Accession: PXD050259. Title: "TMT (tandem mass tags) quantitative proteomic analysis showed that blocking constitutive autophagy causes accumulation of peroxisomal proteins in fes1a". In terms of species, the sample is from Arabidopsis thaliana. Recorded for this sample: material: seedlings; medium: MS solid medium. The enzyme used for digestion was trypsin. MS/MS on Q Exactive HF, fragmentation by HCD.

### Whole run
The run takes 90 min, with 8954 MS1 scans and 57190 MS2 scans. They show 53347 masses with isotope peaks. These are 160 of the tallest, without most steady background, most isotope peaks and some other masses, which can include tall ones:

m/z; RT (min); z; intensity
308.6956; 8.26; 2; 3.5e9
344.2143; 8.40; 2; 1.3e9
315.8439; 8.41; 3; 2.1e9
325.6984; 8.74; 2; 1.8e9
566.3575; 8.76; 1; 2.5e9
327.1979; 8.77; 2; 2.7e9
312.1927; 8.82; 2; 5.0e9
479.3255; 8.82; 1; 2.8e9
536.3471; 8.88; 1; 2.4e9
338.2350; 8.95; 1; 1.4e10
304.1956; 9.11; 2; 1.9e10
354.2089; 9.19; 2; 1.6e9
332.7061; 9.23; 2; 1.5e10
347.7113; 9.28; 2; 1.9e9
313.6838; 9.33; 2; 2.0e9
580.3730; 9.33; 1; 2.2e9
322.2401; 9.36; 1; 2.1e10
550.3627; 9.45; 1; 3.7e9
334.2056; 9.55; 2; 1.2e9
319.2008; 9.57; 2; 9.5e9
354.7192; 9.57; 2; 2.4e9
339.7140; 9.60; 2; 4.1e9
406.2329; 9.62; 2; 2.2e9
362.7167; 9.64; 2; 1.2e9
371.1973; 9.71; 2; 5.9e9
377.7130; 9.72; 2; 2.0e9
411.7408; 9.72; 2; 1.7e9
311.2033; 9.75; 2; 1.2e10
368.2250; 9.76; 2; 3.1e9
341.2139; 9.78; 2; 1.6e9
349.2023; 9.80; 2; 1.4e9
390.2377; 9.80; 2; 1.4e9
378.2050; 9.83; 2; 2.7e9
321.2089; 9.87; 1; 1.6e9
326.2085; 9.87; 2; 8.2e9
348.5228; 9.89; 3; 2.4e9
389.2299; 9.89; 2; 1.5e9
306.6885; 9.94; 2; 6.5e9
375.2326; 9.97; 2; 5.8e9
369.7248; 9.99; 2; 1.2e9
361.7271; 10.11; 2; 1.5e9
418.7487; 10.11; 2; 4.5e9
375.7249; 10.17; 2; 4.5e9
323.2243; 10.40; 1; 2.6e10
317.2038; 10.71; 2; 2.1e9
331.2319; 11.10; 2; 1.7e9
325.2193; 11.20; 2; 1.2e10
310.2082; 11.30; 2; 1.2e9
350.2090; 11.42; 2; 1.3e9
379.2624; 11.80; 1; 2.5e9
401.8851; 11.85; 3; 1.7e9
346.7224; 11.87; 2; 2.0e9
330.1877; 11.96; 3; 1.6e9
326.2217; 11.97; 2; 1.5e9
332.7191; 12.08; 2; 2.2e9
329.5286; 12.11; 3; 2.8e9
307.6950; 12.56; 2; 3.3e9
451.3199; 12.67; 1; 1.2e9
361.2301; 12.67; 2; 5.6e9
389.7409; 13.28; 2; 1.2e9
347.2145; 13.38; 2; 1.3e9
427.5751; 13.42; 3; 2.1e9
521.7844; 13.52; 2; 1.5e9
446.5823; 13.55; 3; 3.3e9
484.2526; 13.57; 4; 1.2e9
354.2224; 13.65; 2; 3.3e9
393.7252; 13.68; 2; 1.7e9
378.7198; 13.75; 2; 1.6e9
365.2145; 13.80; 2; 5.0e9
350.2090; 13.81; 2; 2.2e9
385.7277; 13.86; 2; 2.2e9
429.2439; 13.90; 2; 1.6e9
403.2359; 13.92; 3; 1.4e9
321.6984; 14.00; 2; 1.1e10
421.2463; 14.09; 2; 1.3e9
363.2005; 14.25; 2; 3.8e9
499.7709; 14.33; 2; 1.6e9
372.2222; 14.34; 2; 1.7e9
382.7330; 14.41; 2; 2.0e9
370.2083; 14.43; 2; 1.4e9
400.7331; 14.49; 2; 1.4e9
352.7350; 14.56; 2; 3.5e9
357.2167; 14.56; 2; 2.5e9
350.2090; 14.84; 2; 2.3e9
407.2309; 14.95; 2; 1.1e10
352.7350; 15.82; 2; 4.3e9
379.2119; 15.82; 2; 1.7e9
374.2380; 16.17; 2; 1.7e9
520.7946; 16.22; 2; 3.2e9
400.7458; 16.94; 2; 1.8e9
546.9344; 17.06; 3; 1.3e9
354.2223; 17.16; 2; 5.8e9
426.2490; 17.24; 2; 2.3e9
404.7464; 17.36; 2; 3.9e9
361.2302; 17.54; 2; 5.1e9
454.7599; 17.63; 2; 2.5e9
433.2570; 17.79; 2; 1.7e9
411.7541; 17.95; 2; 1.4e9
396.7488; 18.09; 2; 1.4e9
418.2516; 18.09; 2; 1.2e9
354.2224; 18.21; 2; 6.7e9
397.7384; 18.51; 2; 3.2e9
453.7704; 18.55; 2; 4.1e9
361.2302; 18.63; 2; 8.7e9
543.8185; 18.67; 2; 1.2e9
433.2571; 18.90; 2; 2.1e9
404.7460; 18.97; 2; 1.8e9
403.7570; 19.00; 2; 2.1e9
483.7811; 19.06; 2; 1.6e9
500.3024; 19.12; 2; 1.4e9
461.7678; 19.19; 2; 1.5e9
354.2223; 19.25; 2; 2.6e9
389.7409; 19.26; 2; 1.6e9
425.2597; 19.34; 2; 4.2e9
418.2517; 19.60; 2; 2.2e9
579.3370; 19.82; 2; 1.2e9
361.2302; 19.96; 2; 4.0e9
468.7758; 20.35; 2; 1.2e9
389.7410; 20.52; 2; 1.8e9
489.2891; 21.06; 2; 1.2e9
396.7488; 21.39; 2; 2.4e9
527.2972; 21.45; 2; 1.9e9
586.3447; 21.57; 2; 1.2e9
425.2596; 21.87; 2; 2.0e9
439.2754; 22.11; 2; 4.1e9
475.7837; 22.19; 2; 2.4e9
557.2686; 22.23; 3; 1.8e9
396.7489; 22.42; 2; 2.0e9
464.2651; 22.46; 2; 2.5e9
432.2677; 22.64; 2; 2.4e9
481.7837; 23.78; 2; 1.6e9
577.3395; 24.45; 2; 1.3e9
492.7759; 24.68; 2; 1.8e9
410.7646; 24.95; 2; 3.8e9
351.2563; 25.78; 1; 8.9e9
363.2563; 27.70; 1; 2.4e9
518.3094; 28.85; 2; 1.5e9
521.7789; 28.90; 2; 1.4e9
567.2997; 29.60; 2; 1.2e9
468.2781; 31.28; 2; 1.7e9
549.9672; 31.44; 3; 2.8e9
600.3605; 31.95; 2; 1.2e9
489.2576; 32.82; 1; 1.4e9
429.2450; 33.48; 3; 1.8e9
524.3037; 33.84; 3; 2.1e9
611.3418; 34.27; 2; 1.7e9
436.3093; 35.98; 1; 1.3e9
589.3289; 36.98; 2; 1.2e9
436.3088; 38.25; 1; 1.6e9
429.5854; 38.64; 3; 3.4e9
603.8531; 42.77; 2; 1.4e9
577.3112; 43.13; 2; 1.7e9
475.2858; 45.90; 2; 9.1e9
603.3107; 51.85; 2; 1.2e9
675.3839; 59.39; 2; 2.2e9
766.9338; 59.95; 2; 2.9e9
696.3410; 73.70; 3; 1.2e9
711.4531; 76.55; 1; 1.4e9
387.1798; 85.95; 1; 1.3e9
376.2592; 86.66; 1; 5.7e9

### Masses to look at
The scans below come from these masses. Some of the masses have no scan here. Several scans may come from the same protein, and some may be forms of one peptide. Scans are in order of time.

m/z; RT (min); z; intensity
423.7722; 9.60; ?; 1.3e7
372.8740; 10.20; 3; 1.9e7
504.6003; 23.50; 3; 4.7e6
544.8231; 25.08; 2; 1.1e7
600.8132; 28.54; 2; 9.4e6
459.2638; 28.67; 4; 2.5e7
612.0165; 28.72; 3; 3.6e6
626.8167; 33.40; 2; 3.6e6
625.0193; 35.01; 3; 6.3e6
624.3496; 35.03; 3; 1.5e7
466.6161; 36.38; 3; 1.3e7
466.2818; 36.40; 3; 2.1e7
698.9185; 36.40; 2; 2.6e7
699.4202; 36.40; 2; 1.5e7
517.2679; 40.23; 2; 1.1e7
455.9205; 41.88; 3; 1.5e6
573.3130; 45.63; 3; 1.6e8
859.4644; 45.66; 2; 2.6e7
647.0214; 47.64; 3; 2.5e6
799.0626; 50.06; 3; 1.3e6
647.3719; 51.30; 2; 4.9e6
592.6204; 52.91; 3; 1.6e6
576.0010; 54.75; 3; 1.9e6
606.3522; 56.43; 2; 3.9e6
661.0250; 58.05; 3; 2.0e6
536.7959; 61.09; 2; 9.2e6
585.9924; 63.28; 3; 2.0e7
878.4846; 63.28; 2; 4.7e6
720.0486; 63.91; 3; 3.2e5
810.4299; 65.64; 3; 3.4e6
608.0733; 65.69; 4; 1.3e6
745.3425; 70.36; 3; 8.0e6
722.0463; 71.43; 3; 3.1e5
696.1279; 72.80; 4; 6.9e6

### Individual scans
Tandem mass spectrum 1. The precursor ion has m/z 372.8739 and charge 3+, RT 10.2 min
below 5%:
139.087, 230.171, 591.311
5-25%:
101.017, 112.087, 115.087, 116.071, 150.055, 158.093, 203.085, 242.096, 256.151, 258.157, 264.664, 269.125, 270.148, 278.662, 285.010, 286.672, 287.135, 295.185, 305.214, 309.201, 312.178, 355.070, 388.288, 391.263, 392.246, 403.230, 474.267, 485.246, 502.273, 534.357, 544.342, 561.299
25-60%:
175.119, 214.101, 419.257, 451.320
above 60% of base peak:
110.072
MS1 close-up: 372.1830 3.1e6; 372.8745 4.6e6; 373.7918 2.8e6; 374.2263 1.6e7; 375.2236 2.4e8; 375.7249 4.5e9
Best match: [TMTpro]-NHSAVER - 99%
Protein: Threonylcarbamoyl-AMP synthase (At3g01920, A0A1I9LM38)
Assignments: 110.07 is H immonium, 112.09 is R-NH3 immonium, 158.09 is y1-NH3, 175.12 is y1, 270.15 is b2-NH3^2, 278.66 is b2^2, 287.14 is y2-NH3, 305.21 is whole tag, 391.26 is a1, 403.23 is y3, 419.26 is b1, 474.27 is y4, 561.30 is y5

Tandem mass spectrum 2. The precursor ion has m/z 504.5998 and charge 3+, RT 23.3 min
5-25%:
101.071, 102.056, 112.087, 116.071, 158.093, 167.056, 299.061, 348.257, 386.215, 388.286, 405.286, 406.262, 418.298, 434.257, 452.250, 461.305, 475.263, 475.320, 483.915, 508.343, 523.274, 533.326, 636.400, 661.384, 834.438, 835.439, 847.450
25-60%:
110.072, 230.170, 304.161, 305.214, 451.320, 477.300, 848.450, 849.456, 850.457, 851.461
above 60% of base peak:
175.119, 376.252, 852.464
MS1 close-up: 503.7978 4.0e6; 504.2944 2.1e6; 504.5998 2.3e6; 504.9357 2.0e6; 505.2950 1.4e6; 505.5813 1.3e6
Best match: [TMTpro]-IDQNVDHPNR - 80%; else other - 20%
Assignments: 101.07 is Q immonium, 110.07 is H immonium, 112.09 is R-NH3 immonium, 158.09 is y1-NH3, 175.12 is y1, 305.21 is whole tag, 386.22 is y3, 418.30 is b1, 523.27 is y4, 533.33 is b2, 661.38 is b3

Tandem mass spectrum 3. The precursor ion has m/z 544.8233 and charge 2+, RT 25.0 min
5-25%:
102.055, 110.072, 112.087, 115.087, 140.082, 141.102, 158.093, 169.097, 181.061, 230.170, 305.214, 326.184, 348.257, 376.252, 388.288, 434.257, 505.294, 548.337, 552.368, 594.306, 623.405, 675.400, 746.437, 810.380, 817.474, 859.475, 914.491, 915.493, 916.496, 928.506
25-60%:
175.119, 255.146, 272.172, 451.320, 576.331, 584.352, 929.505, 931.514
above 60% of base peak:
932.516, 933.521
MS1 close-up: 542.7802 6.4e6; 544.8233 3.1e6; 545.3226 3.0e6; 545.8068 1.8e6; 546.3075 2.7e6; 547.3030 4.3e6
Best match: [TMTpro]-AEAVAAPR - 99%
Protein: Calnexin homolog 2 (At5g07340, Q38798)
Assignments: 102.06 is E immonium, 112.09 is R-NH3 immonium, 158.09 is y1-NH3, 175.12 is y1, 255.15 is y2-NH3, 272.17 is y2, 305.21 is whole tag, 326.18 is y3-NH3, 348.26 is a1, 376.25 is b1, 505.29 is b2, 548.34 is a3, 576.33 is b3, 584.35 is y6, 675.40 is b4, 746.44 is b5, 817.47 is b6

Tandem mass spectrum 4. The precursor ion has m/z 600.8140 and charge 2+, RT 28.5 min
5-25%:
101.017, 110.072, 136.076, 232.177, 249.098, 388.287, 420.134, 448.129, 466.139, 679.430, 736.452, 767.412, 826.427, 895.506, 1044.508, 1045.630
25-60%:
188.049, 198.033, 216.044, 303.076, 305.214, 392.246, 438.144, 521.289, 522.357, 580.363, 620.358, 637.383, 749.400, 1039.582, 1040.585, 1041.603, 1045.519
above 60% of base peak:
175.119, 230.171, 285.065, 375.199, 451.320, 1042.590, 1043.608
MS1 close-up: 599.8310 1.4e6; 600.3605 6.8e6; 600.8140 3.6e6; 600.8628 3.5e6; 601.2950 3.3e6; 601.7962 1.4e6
Best match: [TMTpro]-SYGVDAER - 90%
Protein: Peptidyl-prolyl cis-trans isomerase CYP26-2, chloroplastic (CYP26-2, F4HTT6)
Assignments: 136.08 is Y immonium, 175.12 is y1, 305.21 is whole tag, 375.20 is y3, 392.25 is b1, 826.43 is b5

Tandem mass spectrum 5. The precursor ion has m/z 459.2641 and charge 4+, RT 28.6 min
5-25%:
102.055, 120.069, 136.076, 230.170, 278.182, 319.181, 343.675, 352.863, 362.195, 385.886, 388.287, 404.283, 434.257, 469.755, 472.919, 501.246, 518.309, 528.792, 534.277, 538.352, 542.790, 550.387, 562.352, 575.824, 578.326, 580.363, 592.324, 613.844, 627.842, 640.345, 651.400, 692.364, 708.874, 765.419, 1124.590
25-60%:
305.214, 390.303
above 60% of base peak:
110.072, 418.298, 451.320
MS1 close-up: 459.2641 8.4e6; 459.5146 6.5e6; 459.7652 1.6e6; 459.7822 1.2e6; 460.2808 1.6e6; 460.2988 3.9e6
Best match: [TMTpro]-IHEDREVAEK[TMTpro] - 99%
Protein: Bifunctional riboflavin kinase/FMN phosphatase (FHY, Q84MD8)
Assignments: 102.06 is E immonium, 110.07 is H immonium, 278.18 is b2^2, 305.21 is whole tag, 319.18 is b5^3, 362.20 is b6^3, 390.30 is a1, 418.30 is b1, 451.32 is y1, 469.76 is b5-NH3^2, 472.92 is y9^3, 518.31 is y6^2, 534.28 is b6-NH3^2, 542.79 is b6^2, 562.35 is y2-H2O, 575.82 is y7^2, 580.36 is y2, 592.32 is b7^2, 627.84 is b8^2, 640.35 is y8^2, 651.40 is y3, 692.36 is b9^2, 708.87 is y9^2

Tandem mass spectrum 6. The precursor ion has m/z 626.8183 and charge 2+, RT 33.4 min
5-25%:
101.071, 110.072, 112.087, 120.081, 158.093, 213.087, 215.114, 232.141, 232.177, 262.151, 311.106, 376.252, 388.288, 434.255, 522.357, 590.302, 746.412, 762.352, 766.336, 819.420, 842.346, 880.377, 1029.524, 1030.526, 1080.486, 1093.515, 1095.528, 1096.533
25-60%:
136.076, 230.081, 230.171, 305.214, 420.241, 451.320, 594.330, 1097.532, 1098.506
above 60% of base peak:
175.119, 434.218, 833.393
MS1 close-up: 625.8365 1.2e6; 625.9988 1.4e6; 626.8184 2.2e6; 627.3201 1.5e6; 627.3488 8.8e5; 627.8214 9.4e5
Best match: [TMTpro]-N[Deamidated]GINDMAGR - 98%
Protein: Calcium-transporting ATPase 8, plasma membrane-type (ACA8, Q9LF79)
Assignments: 112.09 is R-NH3 immonium, 158.09 is y1-NH3, 175.12 is y1, 215.11 is y2-NH3, 232.14 is y2, 305.21 is whole tag, 420.24 is b1, 434.22 is y4, 819.42 is b5, 833.39 is y8

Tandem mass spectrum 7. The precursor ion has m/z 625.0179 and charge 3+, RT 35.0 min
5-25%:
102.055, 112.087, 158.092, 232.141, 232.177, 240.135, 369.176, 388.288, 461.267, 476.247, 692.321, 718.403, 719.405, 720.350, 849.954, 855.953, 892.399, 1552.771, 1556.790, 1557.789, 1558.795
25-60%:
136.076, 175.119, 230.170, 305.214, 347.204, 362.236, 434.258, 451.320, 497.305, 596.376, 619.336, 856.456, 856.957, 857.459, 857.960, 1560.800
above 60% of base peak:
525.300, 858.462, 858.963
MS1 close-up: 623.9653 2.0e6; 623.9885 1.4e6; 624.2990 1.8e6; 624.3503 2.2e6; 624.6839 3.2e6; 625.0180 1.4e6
Best match: [TMTpro]-EIK[TMTpro]AESEEATR selected as M+2 - 99%
Protein: Sorting nexin 1 (SNX1, Q9FG38)
Assignments: 102.06 is E immonium, 112.09 is R-NH3 immonium, 158.09 is y1-NH3, 175.12 is y1, 305.21 is whole tag, 347.20 is y3, 434.26 is b1, 476.25 is y4, 692.32 is y6, 719.41 is y10^2, 892.40 is y8

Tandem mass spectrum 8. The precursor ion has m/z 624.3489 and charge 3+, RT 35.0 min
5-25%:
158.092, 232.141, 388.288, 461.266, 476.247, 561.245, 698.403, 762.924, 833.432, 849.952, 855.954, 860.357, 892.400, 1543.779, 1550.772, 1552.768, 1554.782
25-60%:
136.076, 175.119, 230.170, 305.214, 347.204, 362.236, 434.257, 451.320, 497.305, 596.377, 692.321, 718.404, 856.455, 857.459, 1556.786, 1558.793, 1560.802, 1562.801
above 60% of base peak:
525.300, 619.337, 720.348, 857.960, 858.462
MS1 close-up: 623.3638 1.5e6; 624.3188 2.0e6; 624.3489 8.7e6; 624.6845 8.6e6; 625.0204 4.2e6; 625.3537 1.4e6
Best match: [TMTpro]-EIK[TMTpro]AESEEATR - 99%
Protein: Sorting nexin 1 (SNX1, Q9FG38)
Assignments: 158.09 is y1-NH3, 175.12 is y1, 305.21 is whole tag, 347.20 is y3, 434.26 is b1, 476.25 is y4, 692.32 is y6, 698.40 is b7^2, 762.92 is b8^2, 892.40 is y8

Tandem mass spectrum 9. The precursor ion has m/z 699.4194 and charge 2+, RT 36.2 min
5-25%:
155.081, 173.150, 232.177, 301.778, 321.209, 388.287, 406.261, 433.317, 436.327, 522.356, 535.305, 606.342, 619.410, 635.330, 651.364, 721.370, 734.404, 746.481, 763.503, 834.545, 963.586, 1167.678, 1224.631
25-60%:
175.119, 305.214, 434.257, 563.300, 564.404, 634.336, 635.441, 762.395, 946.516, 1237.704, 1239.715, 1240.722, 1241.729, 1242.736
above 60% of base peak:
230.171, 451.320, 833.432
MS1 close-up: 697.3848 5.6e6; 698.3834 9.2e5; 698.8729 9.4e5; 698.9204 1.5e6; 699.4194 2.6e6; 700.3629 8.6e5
Best match: [TMTpro]-EEAQAIK[TMTpro] selected as M+1 - 99%
Protein: Large ribosomal subunit protein uL4y (RPL4D, P49691)
Assignments: 305.21 is whole tag, 406.26 is a1, 434.26 is b1, 451.32 is y1, 535.31 is a2, 563.30 is b2, 564.40 is y2, 606.34 is a3, 634.34 is b3, 635.44 is y3, 734.40 is a4, 762.40 is b4, 763.50 is y4, 833.43 is b5, 834.55 is y5, 946.52 is b6, 963.59 is y6

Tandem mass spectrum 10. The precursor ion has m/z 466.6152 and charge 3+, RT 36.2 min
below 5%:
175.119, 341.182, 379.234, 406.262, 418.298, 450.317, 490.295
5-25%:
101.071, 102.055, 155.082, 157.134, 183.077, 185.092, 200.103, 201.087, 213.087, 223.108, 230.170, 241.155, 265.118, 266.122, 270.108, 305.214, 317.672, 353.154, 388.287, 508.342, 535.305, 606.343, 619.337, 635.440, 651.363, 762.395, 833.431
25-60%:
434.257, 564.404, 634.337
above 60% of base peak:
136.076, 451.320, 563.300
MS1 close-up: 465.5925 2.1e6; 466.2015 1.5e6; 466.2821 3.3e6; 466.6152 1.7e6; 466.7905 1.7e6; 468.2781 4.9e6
Best match: [TMTpro]-EEAQAIK[TMTpro] selected as M+1 - 99%
Protein: Large ribosomal subunit protein uL4y (RPL4D, P49691)
Assignments: 101.07 is Q immonium, 102.06 is E immonium, 183.08 is internal-EA-H2O, 200.10 is internal-AQ, 201.09 is internal-EA, 305.21 is whole tag, 406.26 is a1, 434.26 is b1, 451.32 is y1, 535.31 is a2, 563.30 is b2, 564.40 is y2, 606.34 is a3, 634.34 is b3, 635.44 is y3, 762.40 is b4, 833.43 is b5

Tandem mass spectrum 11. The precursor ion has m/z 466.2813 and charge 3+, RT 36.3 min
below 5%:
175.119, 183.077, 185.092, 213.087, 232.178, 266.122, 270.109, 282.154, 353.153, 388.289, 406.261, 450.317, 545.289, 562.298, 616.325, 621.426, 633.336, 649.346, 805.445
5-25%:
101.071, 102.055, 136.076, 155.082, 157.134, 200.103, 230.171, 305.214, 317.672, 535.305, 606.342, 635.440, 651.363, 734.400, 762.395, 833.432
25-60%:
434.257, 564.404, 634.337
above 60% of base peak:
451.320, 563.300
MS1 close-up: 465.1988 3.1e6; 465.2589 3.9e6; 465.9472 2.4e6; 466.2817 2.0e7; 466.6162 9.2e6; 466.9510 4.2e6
Best match: [TMTpro]-EEAQAIK[TMTpro] - 99%
Protein: Large ribosomal subunit protein uL4y (RPL4D, P49691)
Assignments: 101.07 is Q immonium, 102.06 is E immonium, 200.10 is internal-AQ, 305.21 is whole tag, 406.26 is a1, 434.26 is b1, 451.32 is y1, 535.31 is a2, 545.29 is b2-H2O, 563.30 is b2, 564.40 is y2, 606.34 is a3, 616.33 is b3-H2O, 634.34 is b3, 635.44 is y3, 734.40 is a4, 762.40 is b4, 833.43 is b5

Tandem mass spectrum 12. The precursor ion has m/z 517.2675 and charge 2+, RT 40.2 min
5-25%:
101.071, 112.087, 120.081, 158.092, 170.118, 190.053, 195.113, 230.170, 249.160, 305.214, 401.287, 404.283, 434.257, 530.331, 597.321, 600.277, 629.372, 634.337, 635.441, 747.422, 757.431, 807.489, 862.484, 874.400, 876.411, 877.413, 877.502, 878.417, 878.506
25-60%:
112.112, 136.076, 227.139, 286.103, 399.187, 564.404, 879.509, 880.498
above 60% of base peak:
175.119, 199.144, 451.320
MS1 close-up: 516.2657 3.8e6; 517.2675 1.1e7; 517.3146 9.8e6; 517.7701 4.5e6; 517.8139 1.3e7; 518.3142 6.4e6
Best match: unassigned

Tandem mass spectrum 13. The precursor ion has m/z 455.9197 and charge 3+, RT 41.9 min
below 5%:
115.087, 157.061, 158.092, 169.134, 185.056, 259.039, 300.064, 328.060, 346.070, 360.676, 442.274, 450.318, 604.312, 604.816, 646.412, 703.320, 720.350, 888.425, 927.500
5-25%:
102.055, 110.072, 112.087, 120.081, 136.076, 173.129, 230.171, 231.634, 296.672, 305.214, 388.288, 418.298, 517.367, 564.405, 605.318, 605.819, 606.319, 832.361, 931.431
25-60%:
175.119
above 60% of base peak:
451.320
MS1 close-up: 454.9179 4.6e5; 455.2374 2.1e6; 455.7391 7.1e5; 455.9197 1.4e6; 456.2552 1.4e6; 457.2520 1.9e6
Best match: [TMTpro]-LVEEEMRR - 99%
Protein: Pre-mRNA-splicing factor SPF27 homolog (MOS4, Q949S9)
Assignments: 102.06 is E immonium, 112.09 is R-NH3 immonium, 158.09 is y1-NH3, 175.12 is y1, 231.63 is y3^2, 305.21 is whole tag, 360.68 is y5^2, 418.30 is b1, 517.37 is b2, 646.41 is b3, 703.32 is y5-NH3, 720.35 is y5, 832.36 is y6-NH3, 931.43 is y7-NH3

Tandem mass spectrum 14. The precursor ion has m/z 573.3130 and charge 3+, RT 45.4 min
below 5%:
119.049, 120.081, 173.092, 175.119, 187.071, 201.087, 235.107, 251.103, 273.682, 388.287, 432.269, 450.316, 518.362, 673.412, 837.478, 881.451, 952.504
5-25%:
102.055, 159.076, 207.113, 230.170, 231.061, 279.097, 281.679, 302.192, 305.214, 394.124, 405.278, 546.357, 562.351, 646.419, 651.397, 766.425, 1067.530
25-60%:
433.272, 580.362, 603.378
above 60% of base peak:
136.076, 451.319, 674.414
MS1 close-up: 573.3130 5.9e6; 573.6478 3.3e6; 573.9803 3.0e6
Best match: [TMTpro]-QIGAYDDAEK[TMTpro] - 99%
Protein: Large ribosomal subunit protein uL4y (RPL4D, P49691) (or a close relative)
Assignments: 102.06 is E immonium, 136.08 is Y immonium, 159.08 is internal-DA-CO, 173.09 is internal-AE-CO, 187.07 is internal-DA, 201.09 is internal-AE, 207.11 is internal-AY-CO, 231.06 is internal-DD, 235.11 is internal-AY, 251.10 is internal-YD-CO, 279.10 is internal-YD, 281.68 is y2-H2O^2, 305.21 is whole tag, 394.12 is internal-YDD, 405.28 is a1, 433.27 is b1, 451.32 is y1, 518.36 is a2, 546.36 is b2, 562.35 is y2-H2O, 580.36 is y2, 603.38 is b3, 646.42 is a4, 651.40 is y3, 674.41 is b4, 766.43 is y4, 837.48 is b5, 881.45 is y5, 952.50 is b6, 1067.53 is b7

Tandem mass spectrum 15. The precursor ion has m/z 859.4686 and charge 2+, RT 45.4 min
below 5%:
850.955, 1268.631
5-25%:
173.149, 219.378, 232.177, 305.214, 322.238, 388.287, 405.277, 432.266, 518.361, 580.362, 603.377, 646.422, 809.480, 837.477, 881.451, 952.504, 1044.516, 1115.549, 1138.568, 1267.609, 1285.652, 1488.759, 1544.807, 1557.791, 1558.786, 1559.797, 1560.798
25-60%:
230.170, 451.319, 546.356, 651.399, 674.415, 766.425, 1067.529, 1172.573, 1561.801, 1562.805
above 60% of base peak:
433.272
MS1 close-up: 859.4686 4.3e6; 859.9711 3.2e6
Same neutral mass as scan 14, in a different charge state and at about the same time. Recurring here: that scan's b5, b6, b7, y1, y2, y3, y4 and y5.
Best match: [TMTpro]-QIGAYDDAEK[TMTpro] - 99%
Protein: Large ribosomal subunit protein uL4y (RPL4D, P49691) (or a close relative)
Assignments: 305.21 is whole tag, 405.28 is a1, 433.27 is b1, 451.32 is y1, 518.36 is a2, 546.36 is b2, 580.36 is y2, 603.38 is b3, 646.42 is a4, 651.40 is y3, 674.42 is b4, 766.43 is y4, 809.48 is a5, 837.48 is b5, 850.96 is precursor-NH3^2, 881.45 is y5, 952.50 is b6, 1044.52 is y6, 1067.53 is b7, 1115.55 is y7, 1138.57 is b8, 1172.57 is y8, 1267.61 is b9, 1268.63 is y9-NH3, 1285.65 is y9

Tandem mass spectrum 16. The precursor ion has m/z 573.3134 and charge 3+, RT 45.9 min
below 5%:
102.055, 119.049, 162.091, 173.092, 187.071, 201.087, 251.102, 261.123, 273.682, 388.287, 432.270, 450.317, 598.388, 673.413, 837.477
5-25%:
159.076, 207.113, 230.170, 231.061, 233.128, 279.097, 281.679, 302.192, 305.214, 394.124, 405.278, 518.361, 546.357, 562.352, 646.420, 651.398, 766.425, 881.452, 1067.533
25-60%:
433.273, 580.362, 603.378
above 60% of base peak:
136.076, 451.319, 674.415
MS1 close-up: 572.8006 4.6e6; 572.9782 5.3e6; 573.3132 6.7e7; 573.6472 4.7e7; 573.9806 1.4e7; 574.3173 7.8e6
The same precursor as scan 14. Shared peaks include scan 14's b4, b5, b7, y1, y2, y3, y4 and y5.
Best match: [TMTpro]-QIGAYDDAEK[TMTpro] - 99%
Protein: Large ribosomal subunit protein uL4y (RPL4D, P49691) (or a close relative)
Assignments: 102.06 is E immonium, 136.08 is Y immonium, 159.08 is internal-DA-CO, 173.09 is internal-AE-CO, 187.07 is internal-DA, 201.09 is internal-AE, 231.06 is internal-DD, 251.10 is internal-YD-CO, 279.10 is internal-YD, 281.68 is y2-H2O^2, 305.21 is whole tag, 394.12 is internal-YDD, 405.28 is a1, 433.27 is b1, 451.32 is y1, 518.36 is a2, 546.36 is b2, 562.35 is y2-H2O, 580.36 is y2, 603.38 is b3, 646.42 is a4, 651.40 is y3, 674.42 is b4, 766.43 is y4, 837.48 is b5, 881.45 is y5, 1067.53 is b7

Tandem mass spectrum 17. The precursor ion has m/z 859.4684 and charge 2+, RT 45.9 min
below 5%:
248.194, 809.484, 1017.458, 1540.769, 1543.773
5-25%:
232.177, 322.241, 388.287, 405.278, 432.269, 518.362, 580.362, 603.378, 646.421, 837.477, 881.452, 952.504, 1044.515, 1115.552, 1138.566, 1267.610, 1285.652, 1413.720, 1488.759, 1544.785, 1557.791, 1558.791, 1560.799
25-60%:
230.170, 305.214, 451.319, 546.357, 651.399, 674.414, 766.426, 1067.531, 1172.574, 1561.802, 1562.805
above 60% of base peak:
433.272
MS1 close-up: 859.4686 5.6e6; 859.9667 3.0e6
Same precursor as scan 15. The peaks in common include that scan's y2, y3, y4, y5, y6, y7, y8 and y9.
Best match: [TMTpro]-QIGAYDDAEK[TMTpro] - 99%
Protein: Large ribosomal subunit protein uL4y (RPL4D, P49691) (or a close relative)
Assignments: 305.21 is whole tag, 405.28 is a1, 433.27 is b1, 451.32 is y1, 518.36 is a2, 546.36 is b2, 580.36 is y2, 603.38 is b3, 646.42 is a4, 651.40 is y3, 674.41 is b4, 766.43 is y4, 809.48 is a5, 837.48 is b5, 881.45 is y5, 952.50 is b6, 1044.52 is y6, 1067.53 is b7, 1115.55 is y7, 1138.57 is b8, 1172.57 is y8, 1267.61 is b9, 1285.65 is y9

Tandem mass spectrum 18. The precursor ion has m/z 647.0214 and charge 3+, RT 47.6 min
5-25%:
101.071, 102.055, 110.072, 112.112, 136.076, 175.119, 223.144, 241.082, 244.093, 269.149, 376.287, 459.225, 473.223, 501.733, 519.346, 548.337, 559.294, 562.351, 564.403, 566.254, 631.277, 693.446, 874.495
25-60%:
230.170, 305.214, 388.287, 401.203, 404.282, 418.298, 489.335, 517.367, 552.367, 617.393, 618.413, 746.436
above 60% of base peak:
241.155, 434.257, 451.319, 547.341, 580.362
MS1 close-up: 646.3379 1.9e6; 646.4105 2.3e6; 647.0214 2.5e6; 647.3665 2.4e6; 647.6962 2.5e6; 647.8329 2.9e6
Best match: [TMTpro]-LAQEQNEEIEK[TMTpro] - 90%
Protein: Pre-mRNA-splicing factor SPF27 homolog (MOS4, Q949S9)
Assignments: 101.07 is Q immonium, 102.06 is E immonium, 305.21 is whole tag, 418.30 is b1, 451.32 is y1, 489.34 is b2, 562.35 is y2-H2O, 580.36 is y2, 617.39 is b3, 693.45 is y3, 746.44 is b4, 874.50 is b5

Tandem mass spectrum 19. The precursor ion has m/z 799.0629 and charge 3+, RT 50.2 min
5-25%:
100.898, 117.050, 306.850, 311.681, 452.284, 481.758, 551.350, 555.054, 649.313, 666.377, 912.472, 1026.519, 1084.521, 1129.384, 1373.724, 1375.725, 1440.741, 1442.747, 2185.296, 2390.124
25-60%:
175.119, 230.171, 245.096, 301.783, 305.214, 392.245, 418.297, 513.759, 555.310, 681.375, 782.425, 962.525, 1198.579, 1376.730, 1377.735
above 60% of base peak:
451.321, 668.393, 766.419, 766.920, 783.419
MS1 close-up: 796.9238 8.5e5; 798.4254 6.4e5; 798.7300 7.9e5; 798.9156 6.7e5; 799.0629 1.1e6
Best match: [TMTpro]-SYIDEDGNVAPM[Oxidation]TDDK[TMTpro] selected as M+1 - 99%
Protein: Calcium-transporting ATPase 8, plasma membrane-type (ACA8, Q9LF79)
Assignments: 305.21 is whole tag, 392.25 is b1, 451.32 is y1, 481.76 is y6-CH4SO^2, 513.76 is y6^2, 555.31 is b2, 668.39 is b3, 681.38 is y3, 782.43 is y4, 783.42 is b4, 912.47 is b5, 1026.52 is y6, 1084.52 is b7

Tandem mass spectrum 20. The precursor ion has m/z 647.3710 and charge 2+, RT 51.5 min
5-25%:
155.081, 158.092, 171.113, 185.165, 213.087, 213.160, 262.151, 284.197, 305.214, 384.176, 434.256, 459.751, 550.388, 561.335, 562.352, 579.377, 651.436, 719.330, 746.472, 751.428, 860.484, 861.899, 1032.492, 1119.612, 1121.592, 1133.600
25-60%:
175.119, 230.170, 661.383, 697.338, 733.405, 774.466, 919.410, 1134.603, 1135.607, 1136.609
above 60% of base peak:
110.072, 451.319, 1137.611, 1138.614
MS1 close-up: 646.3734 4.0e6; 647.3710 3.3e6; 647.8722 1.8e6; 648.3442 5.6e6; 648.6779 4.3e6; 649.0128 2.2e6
Best match: [TMTpro]-EVAEIVSSR - 90%
Protein: Trihelix transcription factor ASIL2 (ASIL2, Q9LJG8)
Assignments: 158.09 is y1-NH3, 175.12 is y1, 262.15 is y2, 305.21 is whole tag, 434.26 is b1, 561.34 is y5, 733.41 is b4, 860.48 is y8, 1119.61 is b8
Probable co-eluting peptide: [TMTpro]-LENIHIAESGPSESR, charge 3, m/z 648.34; its peaks: 661.38 is b3, 719.33 is y7, 774.47 is b4, 919.41 is y9, 1032.49 is y10

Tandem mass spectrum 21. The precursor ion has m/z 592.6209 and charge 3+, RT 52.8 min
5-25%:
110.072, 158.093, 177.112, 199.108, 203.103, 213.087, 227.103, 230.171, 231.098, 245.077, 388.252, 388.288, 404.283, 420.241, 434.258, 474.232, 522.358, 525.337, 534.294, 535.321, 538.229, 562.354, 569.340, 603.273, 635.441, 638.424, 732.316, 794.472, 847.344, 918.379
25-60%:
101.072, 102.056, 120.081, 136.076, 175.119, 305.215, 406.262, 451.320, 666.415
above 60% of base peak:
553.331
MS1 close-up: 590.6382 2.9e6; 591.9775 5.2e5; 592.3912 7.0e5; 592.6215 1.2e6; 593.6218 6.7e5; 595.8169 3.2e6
Best match: [TMTpro]-TFLQADEETM[Oxidation]DR - 99%
Protein: Sorting nexin 1 (SNX1, Q9FG38)
Assignments: 101.07 is Q immonium, 102.06 is E immonium, 120.08 is F immonium, 158.09 is y1-NH3, 175.12 is y1, 203.10 is internal-ET-CO, 213.09 is internal-ET-H2O, 231.10 is internal-ET, 245.08 is internal-DE, 305.22 is whole tag, 406.26 is b1, 474.23 is y4-CH4SO, 525.34 is a2, 535.32 is b2-H2O, 538.23 is y4, 553.33 is b2, 603.27 is y5-CH4SO, 638.42 is a3, 666.42 is b3, 732.32 is y6-CH4SO, 794.47 is b4, 847.34 is y7-CH4SO, 918.38 is y8-CH4SO

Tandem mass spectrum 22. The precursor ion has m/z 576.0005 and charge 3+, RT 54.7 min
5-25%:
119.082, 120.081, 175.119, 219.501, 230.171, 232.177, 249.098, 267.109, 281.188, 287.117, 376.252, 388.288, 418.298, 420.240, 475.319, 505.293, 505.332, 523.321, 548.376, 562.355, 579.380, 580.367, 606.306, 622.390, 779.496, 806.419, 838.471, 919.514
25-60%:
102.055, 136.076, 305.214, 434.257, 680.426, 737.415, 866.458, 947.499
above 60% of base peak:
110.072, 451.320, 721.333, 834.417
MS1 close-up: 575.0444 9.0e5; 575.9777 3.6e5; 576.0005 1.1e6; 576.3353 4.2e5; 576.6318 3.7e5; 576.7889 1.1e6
Best match: [TMTpro]-EGN[Deamidated]DLIVTQK[TMTpro] - 98%
Protein: hypothetical protein (At4g28480, A0A178V4Q1)
Assignments: 102.06 is E immonium, 305.21 is whole tag, 434.26 is b1, 451.32 is y1, 562.36 is y2-NH3, 579.38 is y2, 606.31 is b3, 680.43 is y3, 721.33 is b4, 779.50 is y4, 806.42 is a5, 834.42 is b5, 947.50 is b6

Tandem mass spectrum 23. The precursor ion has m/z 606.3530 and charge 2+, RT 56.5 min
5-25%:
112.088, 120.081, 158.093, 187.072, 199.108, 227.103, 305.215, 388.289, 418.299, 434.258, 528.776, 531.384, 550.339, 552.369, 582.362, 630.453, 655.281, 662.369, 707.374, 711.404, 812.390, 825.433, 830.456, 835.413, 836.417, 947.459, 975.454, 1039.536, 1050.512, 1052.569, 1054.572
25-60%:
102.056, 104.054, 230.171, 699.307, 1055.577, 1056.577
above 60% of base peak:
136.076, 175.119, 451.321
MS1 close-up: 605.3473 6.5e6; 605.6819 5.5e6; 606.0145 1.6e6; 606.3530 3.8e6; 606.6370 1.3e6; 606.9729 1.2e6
Best match: [TMTpro]-EVEYLVR - 95%
Protein: Exocyst complex component EXO84C (EXO84C, Q9SY60)
Assignments: 102.06 is E immonium, 112.09 is R-NH3 immonium, 136.08 is Y immonium, 158.09 is y1-NH3, 175.12 is y1, 305.22 is whole tag, 434.26 is b1, 550.34 is y4, 662.37 is b3, 825.43 is b4

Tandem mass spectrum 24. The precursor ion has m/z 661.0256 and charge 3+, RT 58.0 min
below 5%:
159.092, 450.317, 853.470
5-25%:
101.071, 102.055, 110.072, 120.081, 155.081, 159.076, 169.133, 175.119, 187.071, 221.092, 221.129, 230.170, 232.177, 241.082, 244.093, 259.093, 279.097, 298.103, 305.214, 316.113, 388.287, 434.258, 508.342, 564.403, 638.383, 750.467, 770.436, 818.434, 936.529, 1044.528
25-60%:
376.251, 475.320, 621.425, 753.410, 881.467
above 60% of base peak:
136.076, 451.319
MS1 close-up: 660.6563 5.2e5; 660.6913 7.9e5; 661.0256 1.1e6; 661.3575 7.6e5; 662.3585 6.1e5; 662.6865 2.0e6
Best match: [TMTpro]-AVYDQYGEEGLK[TMTpro] selected as M+1 - 99%
Protein: hypothetical protein (At4g28480, A0A178V4Q1)
Assignments: 101.07 is Q immonium, 102.06 is E immonium, 136.08 is Y immonium, 159.08 is internal-GE-CO, 187.07 is internal-GE, 221.09 is internal-YG, 241.08 is internal-EE-H2O, 244.09 is internal-DQ, 259.09 is internal-EE, 279.10 is internal-YD, 298.10 is internal-GEE-H2O, 305.21 is whole tag, 316.11 is internal-GEE, 376.25 is b1, 451.32 is y1, 475.32 is b2, 564.40 is y2, 621.43 is y3, 638.38 is b3, 750.47 is y4, 753.41 is b4, 853.47 is a5, 881.47 is b5, 936.53 is y6, 1044.53 is b6

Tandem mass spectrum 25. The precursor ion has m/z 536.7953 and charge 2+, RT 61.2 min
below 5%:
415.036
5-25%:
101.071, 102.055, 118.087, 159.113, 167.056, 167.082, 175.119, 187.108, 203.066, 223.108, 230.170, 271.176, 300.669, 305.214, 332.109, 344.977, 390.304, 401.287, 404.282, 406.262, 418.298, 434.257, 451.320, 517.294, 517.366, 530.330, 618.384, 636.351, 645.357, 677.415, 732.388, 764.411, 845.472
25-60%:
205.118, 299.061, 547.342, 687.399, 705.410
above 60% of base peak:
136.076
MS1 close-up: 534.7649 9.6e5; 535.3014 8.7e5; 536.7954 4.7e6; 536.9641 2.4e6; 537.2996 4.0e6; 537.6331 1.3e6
Best match: [TMTpro]-LEASYSV - 90%
Protein: Sorting nexin 1 (SNX1, Q9FG38)
Assignments: 102.06 is E immonium, 118.09 is y1, 136.08 is Y immonium, 187.11 is y2-H2O, 205.12 is y2, 305.21 is whole tag, 390.30 is a1, 418.30 is b1, 547.34 is b2, 618.38 is b3, 677.42 is a4, 687.40 is b4-H2O, 705.41 is b4
Probable co-eluting peptide: [TMTpro]-ETTQLSDEILR, charge 3, m/z 536.97; its peaks: 175.12 is y1, 401.29 is y3, 530.33 is y4, 636.35 is b3, 645.36 is y5, 732.39 is y6, 764.41 is b4, 845.47 is y7

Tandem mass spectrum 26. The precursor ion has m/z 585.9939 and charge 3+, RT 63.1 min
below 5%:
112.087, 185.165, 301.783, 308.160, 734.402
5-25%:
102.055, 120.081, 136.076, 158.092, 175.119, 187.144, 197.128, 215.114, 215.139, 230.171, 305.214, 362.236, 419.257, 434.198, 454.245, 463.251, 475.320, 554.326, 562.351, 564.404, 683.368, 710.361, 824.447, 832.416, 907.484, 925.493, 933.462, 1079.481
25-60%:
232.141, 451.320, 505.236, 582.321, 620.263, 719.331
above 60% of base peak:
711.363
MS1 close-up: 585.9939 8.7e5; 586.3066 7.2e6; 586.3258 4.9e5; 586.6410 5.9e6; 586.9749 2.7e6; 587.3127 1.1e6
Best match: [TMTpro]-GISGDDDDLLK[TMTpro] - 90%
Protein: Calcium-transporting ATPase 8, plasma membrane-type (ACA8, Q9LF79)
Assignments: 305.21 is whole tag, 362.24 is b1, 451.32 is y1, 475.32 is b2, 562.35 is b3, 564.40 is y2, 734.40 is b5, 1079.48 is b8

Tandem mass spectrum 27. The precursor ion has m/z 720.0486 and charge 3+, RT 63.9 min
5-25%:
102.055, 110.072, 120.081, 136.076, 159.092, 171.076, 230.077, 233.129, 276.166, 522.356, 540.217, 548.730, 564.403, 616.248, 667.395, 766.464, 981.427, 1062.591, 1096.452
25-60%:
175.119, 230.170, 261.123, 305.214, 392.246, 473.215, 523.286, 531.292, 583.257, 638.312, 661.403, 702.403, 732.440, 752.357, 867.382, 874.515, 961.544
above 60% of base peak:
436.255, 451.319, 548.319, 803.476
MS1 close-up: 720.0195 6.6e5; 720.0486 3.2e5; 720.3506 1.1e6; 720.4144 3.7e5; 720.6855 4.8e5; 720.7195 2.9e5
Best match: [TMTpro]-SEGHDDYGLLVSEK[TMTpro] selected as M+1 - 85%; else other - 15%
Protein: Calnexin homolog 2 (At5g07340, Q38798)
Assignments: 102.06 is E immonium, 110.07 is H immonium, 136.08 is Y immonium, 305.21 is whole tag, 392.25 is b1, 451.32 is y1, 473.22 is b6^2, 583.26 is b8^2, 667.40 is y3, 766.46 is y4

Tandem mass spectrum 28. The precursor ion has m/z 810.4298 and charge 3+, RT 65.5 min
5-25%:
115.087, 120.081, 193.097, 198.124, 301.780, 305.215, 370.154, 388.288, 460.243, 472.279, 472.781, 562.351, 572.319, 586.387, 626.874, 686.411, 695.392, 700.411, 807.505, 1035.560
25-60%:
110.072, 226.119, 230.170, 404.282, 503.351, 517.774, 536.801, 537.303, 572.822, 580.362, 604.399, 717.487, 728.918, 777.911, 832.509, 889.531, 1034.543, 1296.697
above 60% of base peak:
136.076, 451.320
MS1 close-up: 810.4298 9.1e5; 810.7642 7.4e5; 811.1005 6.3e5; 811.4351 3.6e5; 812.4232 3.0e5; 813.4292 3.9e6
Best match: [TMTpro]-VVTIDGYEDVPQNDEK[TMTpro] - 99%
Protein: Probable cysteine protease RD21C (RD21C, Q9LT78)
Assignments: 136.08 is Y immonium, 198.12 is internal-PQ-CO, 226.12 is internal-PQ, 305.22 is whole tag, 404.28 is b1, 451.32 is y1, 460.24 is y5-H2O^2, 503.35 is b2, 517.77 is y6^2, 562.35 is y2-H2O, 580.36 is y2, 586.39 is b3-H2O, 604.40 is b3, 695.39 is y3, 717.49 is b4, 832.51 is b5, 889.53 is b6, 1034.54 is y6

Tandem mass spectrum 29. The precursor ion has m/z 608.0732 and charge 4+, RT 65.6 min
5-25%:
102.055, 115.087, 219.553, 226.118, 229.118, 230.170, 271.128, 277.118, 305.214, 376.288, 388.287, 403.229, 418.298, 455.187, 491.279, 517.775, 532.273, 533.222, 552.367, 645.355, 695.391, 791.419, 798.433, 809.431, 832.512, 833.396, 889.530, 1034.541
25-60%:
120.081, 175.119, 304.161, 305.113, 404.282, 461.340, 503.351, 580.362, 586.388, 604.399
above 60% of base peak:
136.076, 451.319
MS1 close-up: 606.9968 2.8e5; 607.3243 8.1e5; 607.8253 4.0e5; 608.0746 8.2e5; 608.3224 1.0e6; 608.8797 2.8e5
Same neutral mass as scan 28, at another charge and at about the same time. Recurring here: that scan's b3, b5, b6, y1, y2, y3, y6 and y6^2.
Best match: [TMTpro]-VVTIDGYEDVPQNDEK[TMTpro] - 99%
Protein: Probable cysteine protease RD21C (RD21C, Q9LT78)
Assignments: 102.06 is E immonium, 136.08 is Y immonium, 226.12 is internal-PQ, 229.12 is internal-ID, 305.21 is whole tag, 376.29 is a1, 404.28 is b1, 451.32 is y1, 455.19 is internal-PQND, 503.35 is b2, 517.78 is y6^2, 580.36 is y2, 586.39 is b3-H2O, 604.40 is b3, 695.39 is y3, 791.42 is y4-H2O, 809.43 is y4, 832.51 is b5, 889.53 is b6, 1034.54 is y6

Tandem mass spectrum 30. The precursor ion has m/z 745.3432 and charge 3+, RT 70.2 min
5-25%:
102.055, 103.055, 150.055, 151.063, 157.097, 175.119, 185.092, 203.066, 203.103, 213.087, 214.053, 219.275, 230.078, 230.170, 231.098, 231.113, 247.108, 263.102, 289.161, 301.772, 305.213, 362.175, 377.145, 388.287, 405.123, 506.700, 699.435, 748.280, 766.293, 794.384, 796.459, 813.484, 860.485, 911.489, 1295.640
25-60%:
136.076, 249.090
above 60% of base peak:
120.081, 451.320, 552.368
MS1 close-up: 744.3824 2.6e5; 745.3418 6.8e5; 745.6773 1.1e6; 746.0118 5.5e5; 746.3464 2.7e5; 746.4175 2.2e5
Best match: TM[Oxidation]ISDSDYTEFDNFTK[TMTpro] - 90%
Protein: Large ribosomal subunit protein uL4y (RPL4D, P49691) (or a close relative)
Assignments: 102.06 is E immonium, 120.08 is F immonium, 136.08 is Y immonium, 185.09 is b2-CH4SO, 203.07 is internal-SD, 203.10 is internal-TE-CO, 213.09 is internal-TE-H2O, 230.08 is internal-DN, 231.10 is internal-TE, 249.09 is b2, 263.10 is internal-FD, 305.21 is whole tag, 362.18 is b3, 377.15 is internal-FDN, 405.12 is internal-SDSD, 451.32 is y1, 552.37 is y2, 699.44 is y3, 748.28 is b7-H2O, 766.29 is b7, 796.46 is y4-NH3, 813.48 is y4

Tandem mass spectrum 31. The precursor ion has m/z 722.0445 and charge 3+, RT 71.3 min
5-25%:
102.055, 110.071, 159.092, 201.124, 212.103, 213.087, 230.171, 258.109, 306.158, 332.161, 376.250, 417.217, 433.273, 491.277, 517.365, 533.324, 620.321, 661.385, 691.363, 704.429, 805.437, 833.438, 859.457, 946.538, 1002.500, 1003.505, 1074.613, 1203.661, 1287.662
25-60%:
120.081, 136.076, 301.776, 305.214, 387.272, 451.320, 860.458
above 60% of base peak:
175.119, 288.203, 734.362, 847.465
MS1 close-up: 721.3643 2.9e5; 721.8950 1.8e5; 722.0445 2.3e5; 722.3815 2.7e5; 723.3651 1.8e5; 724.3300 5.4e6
Best match: [TMTpro]-ADENVQEGAVPAYLLDR - 98%
Protein: Ribosome biogenesis protein NSA2 homolog (At5g06360, A0A178URX6)
Assignments: 102.06 is E immonium, 136.08 is Y immonium, 175.12 is y1, 258.11 is internal-EGA, 305.21 is whole tag, 332.16 is internal-PAY, 376.25 is b1, 491.28 is b2, 620.32 is b3, 734.36 is b4, 805.44 is a5, 833.44 is b5, 847.47 is y7, 946.54 is y8, 1074.61 is y10

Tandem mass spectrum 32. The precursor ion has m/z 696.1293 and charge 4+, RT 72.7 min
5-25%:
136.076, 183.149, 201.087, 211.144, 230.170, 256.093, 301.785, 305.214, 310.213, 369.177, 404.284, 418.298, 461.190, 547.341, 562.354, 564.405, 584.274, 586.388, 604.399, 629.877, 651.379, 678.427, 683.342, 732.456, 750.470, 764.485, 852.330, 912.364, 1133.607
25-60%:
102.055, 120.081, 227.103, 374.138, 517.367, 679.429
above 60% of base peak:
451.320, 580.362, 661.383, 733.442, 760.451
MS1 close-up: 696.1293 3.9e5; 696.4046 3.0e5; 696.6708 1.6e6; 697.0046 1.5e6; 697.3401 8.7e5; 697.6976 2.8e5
Best match: [TMTpro]-IENVPEM[Oxidation]PLVVSDSAEAVEK[TMTpro] selected as M+1 - 90%
Protein: Large ribosomal subunit protein uL4y (RPL4D, P49691) (or a close relative)
Assignments: 102.06 is E immonium, 183.15 is internal-PL-CO, 201.09 is internal-AE, 211.14 is internal-PL, 227.10 is internal-PE, 305.21 is whole tag, 310.21 is internal-PLV, 374.14 is internal-PEM[Oxidation], 418.30 is b1, 451.32 is y1, 547.34 is b2, 562.35 is y2-H2O, 580.36 is y2, 584.27 is internal-PEM[Oxidation]PL, 661.38 is b3, 679.43 is y3, 683.34 is internal-PEM[Oxidation]PLV, 732.46 is y4-H2O, 733.44 is y4-NH3, 750.47 is y4, 760.45 is b4

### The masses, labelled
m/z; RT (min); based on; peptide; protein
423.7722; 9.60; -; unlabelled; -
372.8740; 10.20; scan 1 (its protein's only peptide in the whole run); [TMTpro]-NHSAVER; Threonylcarbamoyl-AMP synthase (A0A1I9LM38) (rests on one peptide)
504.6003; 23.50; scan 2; [TMTpro]-IDQNVDHPNR (uncertain); -
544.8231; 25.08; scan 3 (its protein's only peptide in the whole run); [TMTpro]-AEAVAAPR; At5g07340 (rests on one peptide)
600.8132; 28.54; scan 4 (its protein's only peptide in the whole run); [TMTpro]-SYGVDAER; CYP26-2 (rests on one peptide)
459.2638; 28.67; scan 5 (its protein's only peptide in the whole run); [TMTpro]-IHEDREVAEK[TMTpro]; FHY (rests on one peptide)
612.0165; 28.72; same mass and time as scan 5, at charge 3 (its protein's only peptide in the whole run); [TMTpro]-IHEDREVAEK[TMTpro]; FHY (rests on one peptide)
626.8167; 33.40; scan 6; [TMTpro]-N[Deamidated]GINDMAGR; ACA8
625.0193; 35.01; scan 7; [TMTpro]-EIK[TMTpro]AESEEATR selected as M+2; SNX1
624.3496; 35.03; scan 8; [TMTpro]-EIK[TMTpro]AESEEATR; SNX1
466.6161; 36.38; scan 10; [TMTpro]-EEAQAIK[TMTpro] selected as M+1; RPL4D
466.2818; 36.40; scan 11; [TMTpro]-EEAQAIK[TMTpro]; RPL4D
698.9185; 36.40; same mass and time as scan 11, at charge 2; [TMTpro]-EEAQAIK[TMTpro]; RPL4D
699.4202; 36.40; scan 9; [TMTpro]-EEAQAIK[TMTpro] selected as M+1; RPL4D
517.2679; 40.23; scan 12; unlabelled; -
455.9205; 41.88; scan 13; [TMTpro]-LVEEEMRR; MOS4
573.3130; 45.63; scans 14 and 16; [TMTpro]-QIGAYDDAEK[TMTpro]; RPL4D (or a close relative)
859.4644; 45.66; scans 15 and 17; [TMTpro]-QIGAYDDAEK[TMTpro]; RPL4D (or a close relative)
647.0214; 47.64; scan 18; [TMTpro]-LAQEQNEEIEK[TMTpro]; MOS4
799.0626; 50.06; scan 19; [TMTpro]-SYIDEDGNVAPM[Oxidation]TDDK[TMTpro] selected as M+1; ACA8
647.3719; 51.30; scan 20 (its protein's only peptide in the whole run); [TMTpro]-EVAEIVSSR; ASIL2 (rests on one peptide)
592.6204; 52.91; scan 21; [TMTpro]-TFLQADEETM[Oxidation]DR; SNX1
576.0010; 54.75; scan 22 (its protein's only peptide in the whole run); [TMTpro]-EGN[Deamidated]DLIVTQK[TMTpro]; hypothetical protein (A0A178V4Q1) (rests on one peptide)
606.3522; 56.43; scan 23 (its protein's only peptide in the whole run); [TMTpro]-EVEYLVR; EXO84C (rests on one peptide)
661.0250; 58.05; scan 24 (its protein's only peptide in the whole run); [TMTpro]-AVYDQYGEEGLK[TMTpro] selected as M+1; hypothetical protein (A0A178V4Q1) (rests on one peptide)
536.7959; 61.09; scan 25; [TMTpro]-LEASYSV; SNX1
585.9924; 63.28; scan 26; [TMTpro]-GISGDDDDLLK[TMTpro]; ACA8
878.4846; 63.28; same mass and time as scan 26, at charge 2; [TMTpro]-GISGDDDDLLK[TMTpro]; ACA8
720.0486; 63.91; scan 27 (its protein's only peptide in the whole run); [TMTpro]-SEGHDDYGLLVSEK[TMTpro] selected as M+1; At5g07340 (rests on one peptide)
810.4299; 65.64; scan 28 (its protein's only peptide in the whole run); [TMTpro]-VVTIDGYEDVPQNDEK[TMTpro]; RD21C (rests on one peptide)
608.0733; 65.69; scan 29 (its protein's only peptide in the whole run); [TMTpro]-VVTIDGYEDVPQNDEK[TMTpro]; RD21C (rests on one peptide)
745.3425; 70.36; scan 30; TM[Oxidation]ISDSDYTEFDNFTK[TMTpro]; RPL4D (or a close relative)
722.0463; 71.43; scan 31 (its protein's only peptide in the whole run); [TMTpro]-ADENVQEGAVPAYLLDR; Ribosome biogenesis protein NSA2 homolog (A0A178URX6) (rests on one peptide)
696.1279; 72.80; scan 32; [TMTpro]-IENVPEM[Oxidation]PLVVSDSAEAVEK[TMTpro] selected as M+1; RPL4D (or a close relative)

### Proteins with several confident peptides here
- Scans 3 and 27: 2 peptides of Calnexin homolog 2 (At5g07340, Q38798). These scans cover residues 60-73 and 517-524 of its 532 residues.
- Scans 6, 19 and 26: 3 peptides of Calcium-transporting ATPase 8, plasma membrane-type (ACA8, Q9LF79). These scans cover residues 153-163, 610-625 and 631-639 of its 1074 residues.
- Scans 7, 8, 21 and 25: 3 peptides of Sorting nexin 1 (SNX1, Q9FG38). These scans cover residues 134-145, 333-343 and 396-402 of its 402 residues.
- Scans 9, 10, 11, 14, 15, 16, 17, 30 and 32: 4 peptides of Large ribosomal subunit protein uL4y (RPL4D, P49691). These scans cover residues 150-169, 179-188, 371-377 and 386-401 of its 407 residues. 3 of the peptides could also come from a close relative.
- Scans 13 and 18: 2 peptides of Pre-mRNA-splicing factor SPF27 homolog (MOS4, Q949S9). These scans cover residues 52-59 and 172-182 of its 253 residues.
- Scans 22 and 24: 2 peptides of hypothetical protein (At4g28480, A0A178V4Q1). These scans cover residues 64-75 and 259-268 of its 348 residues.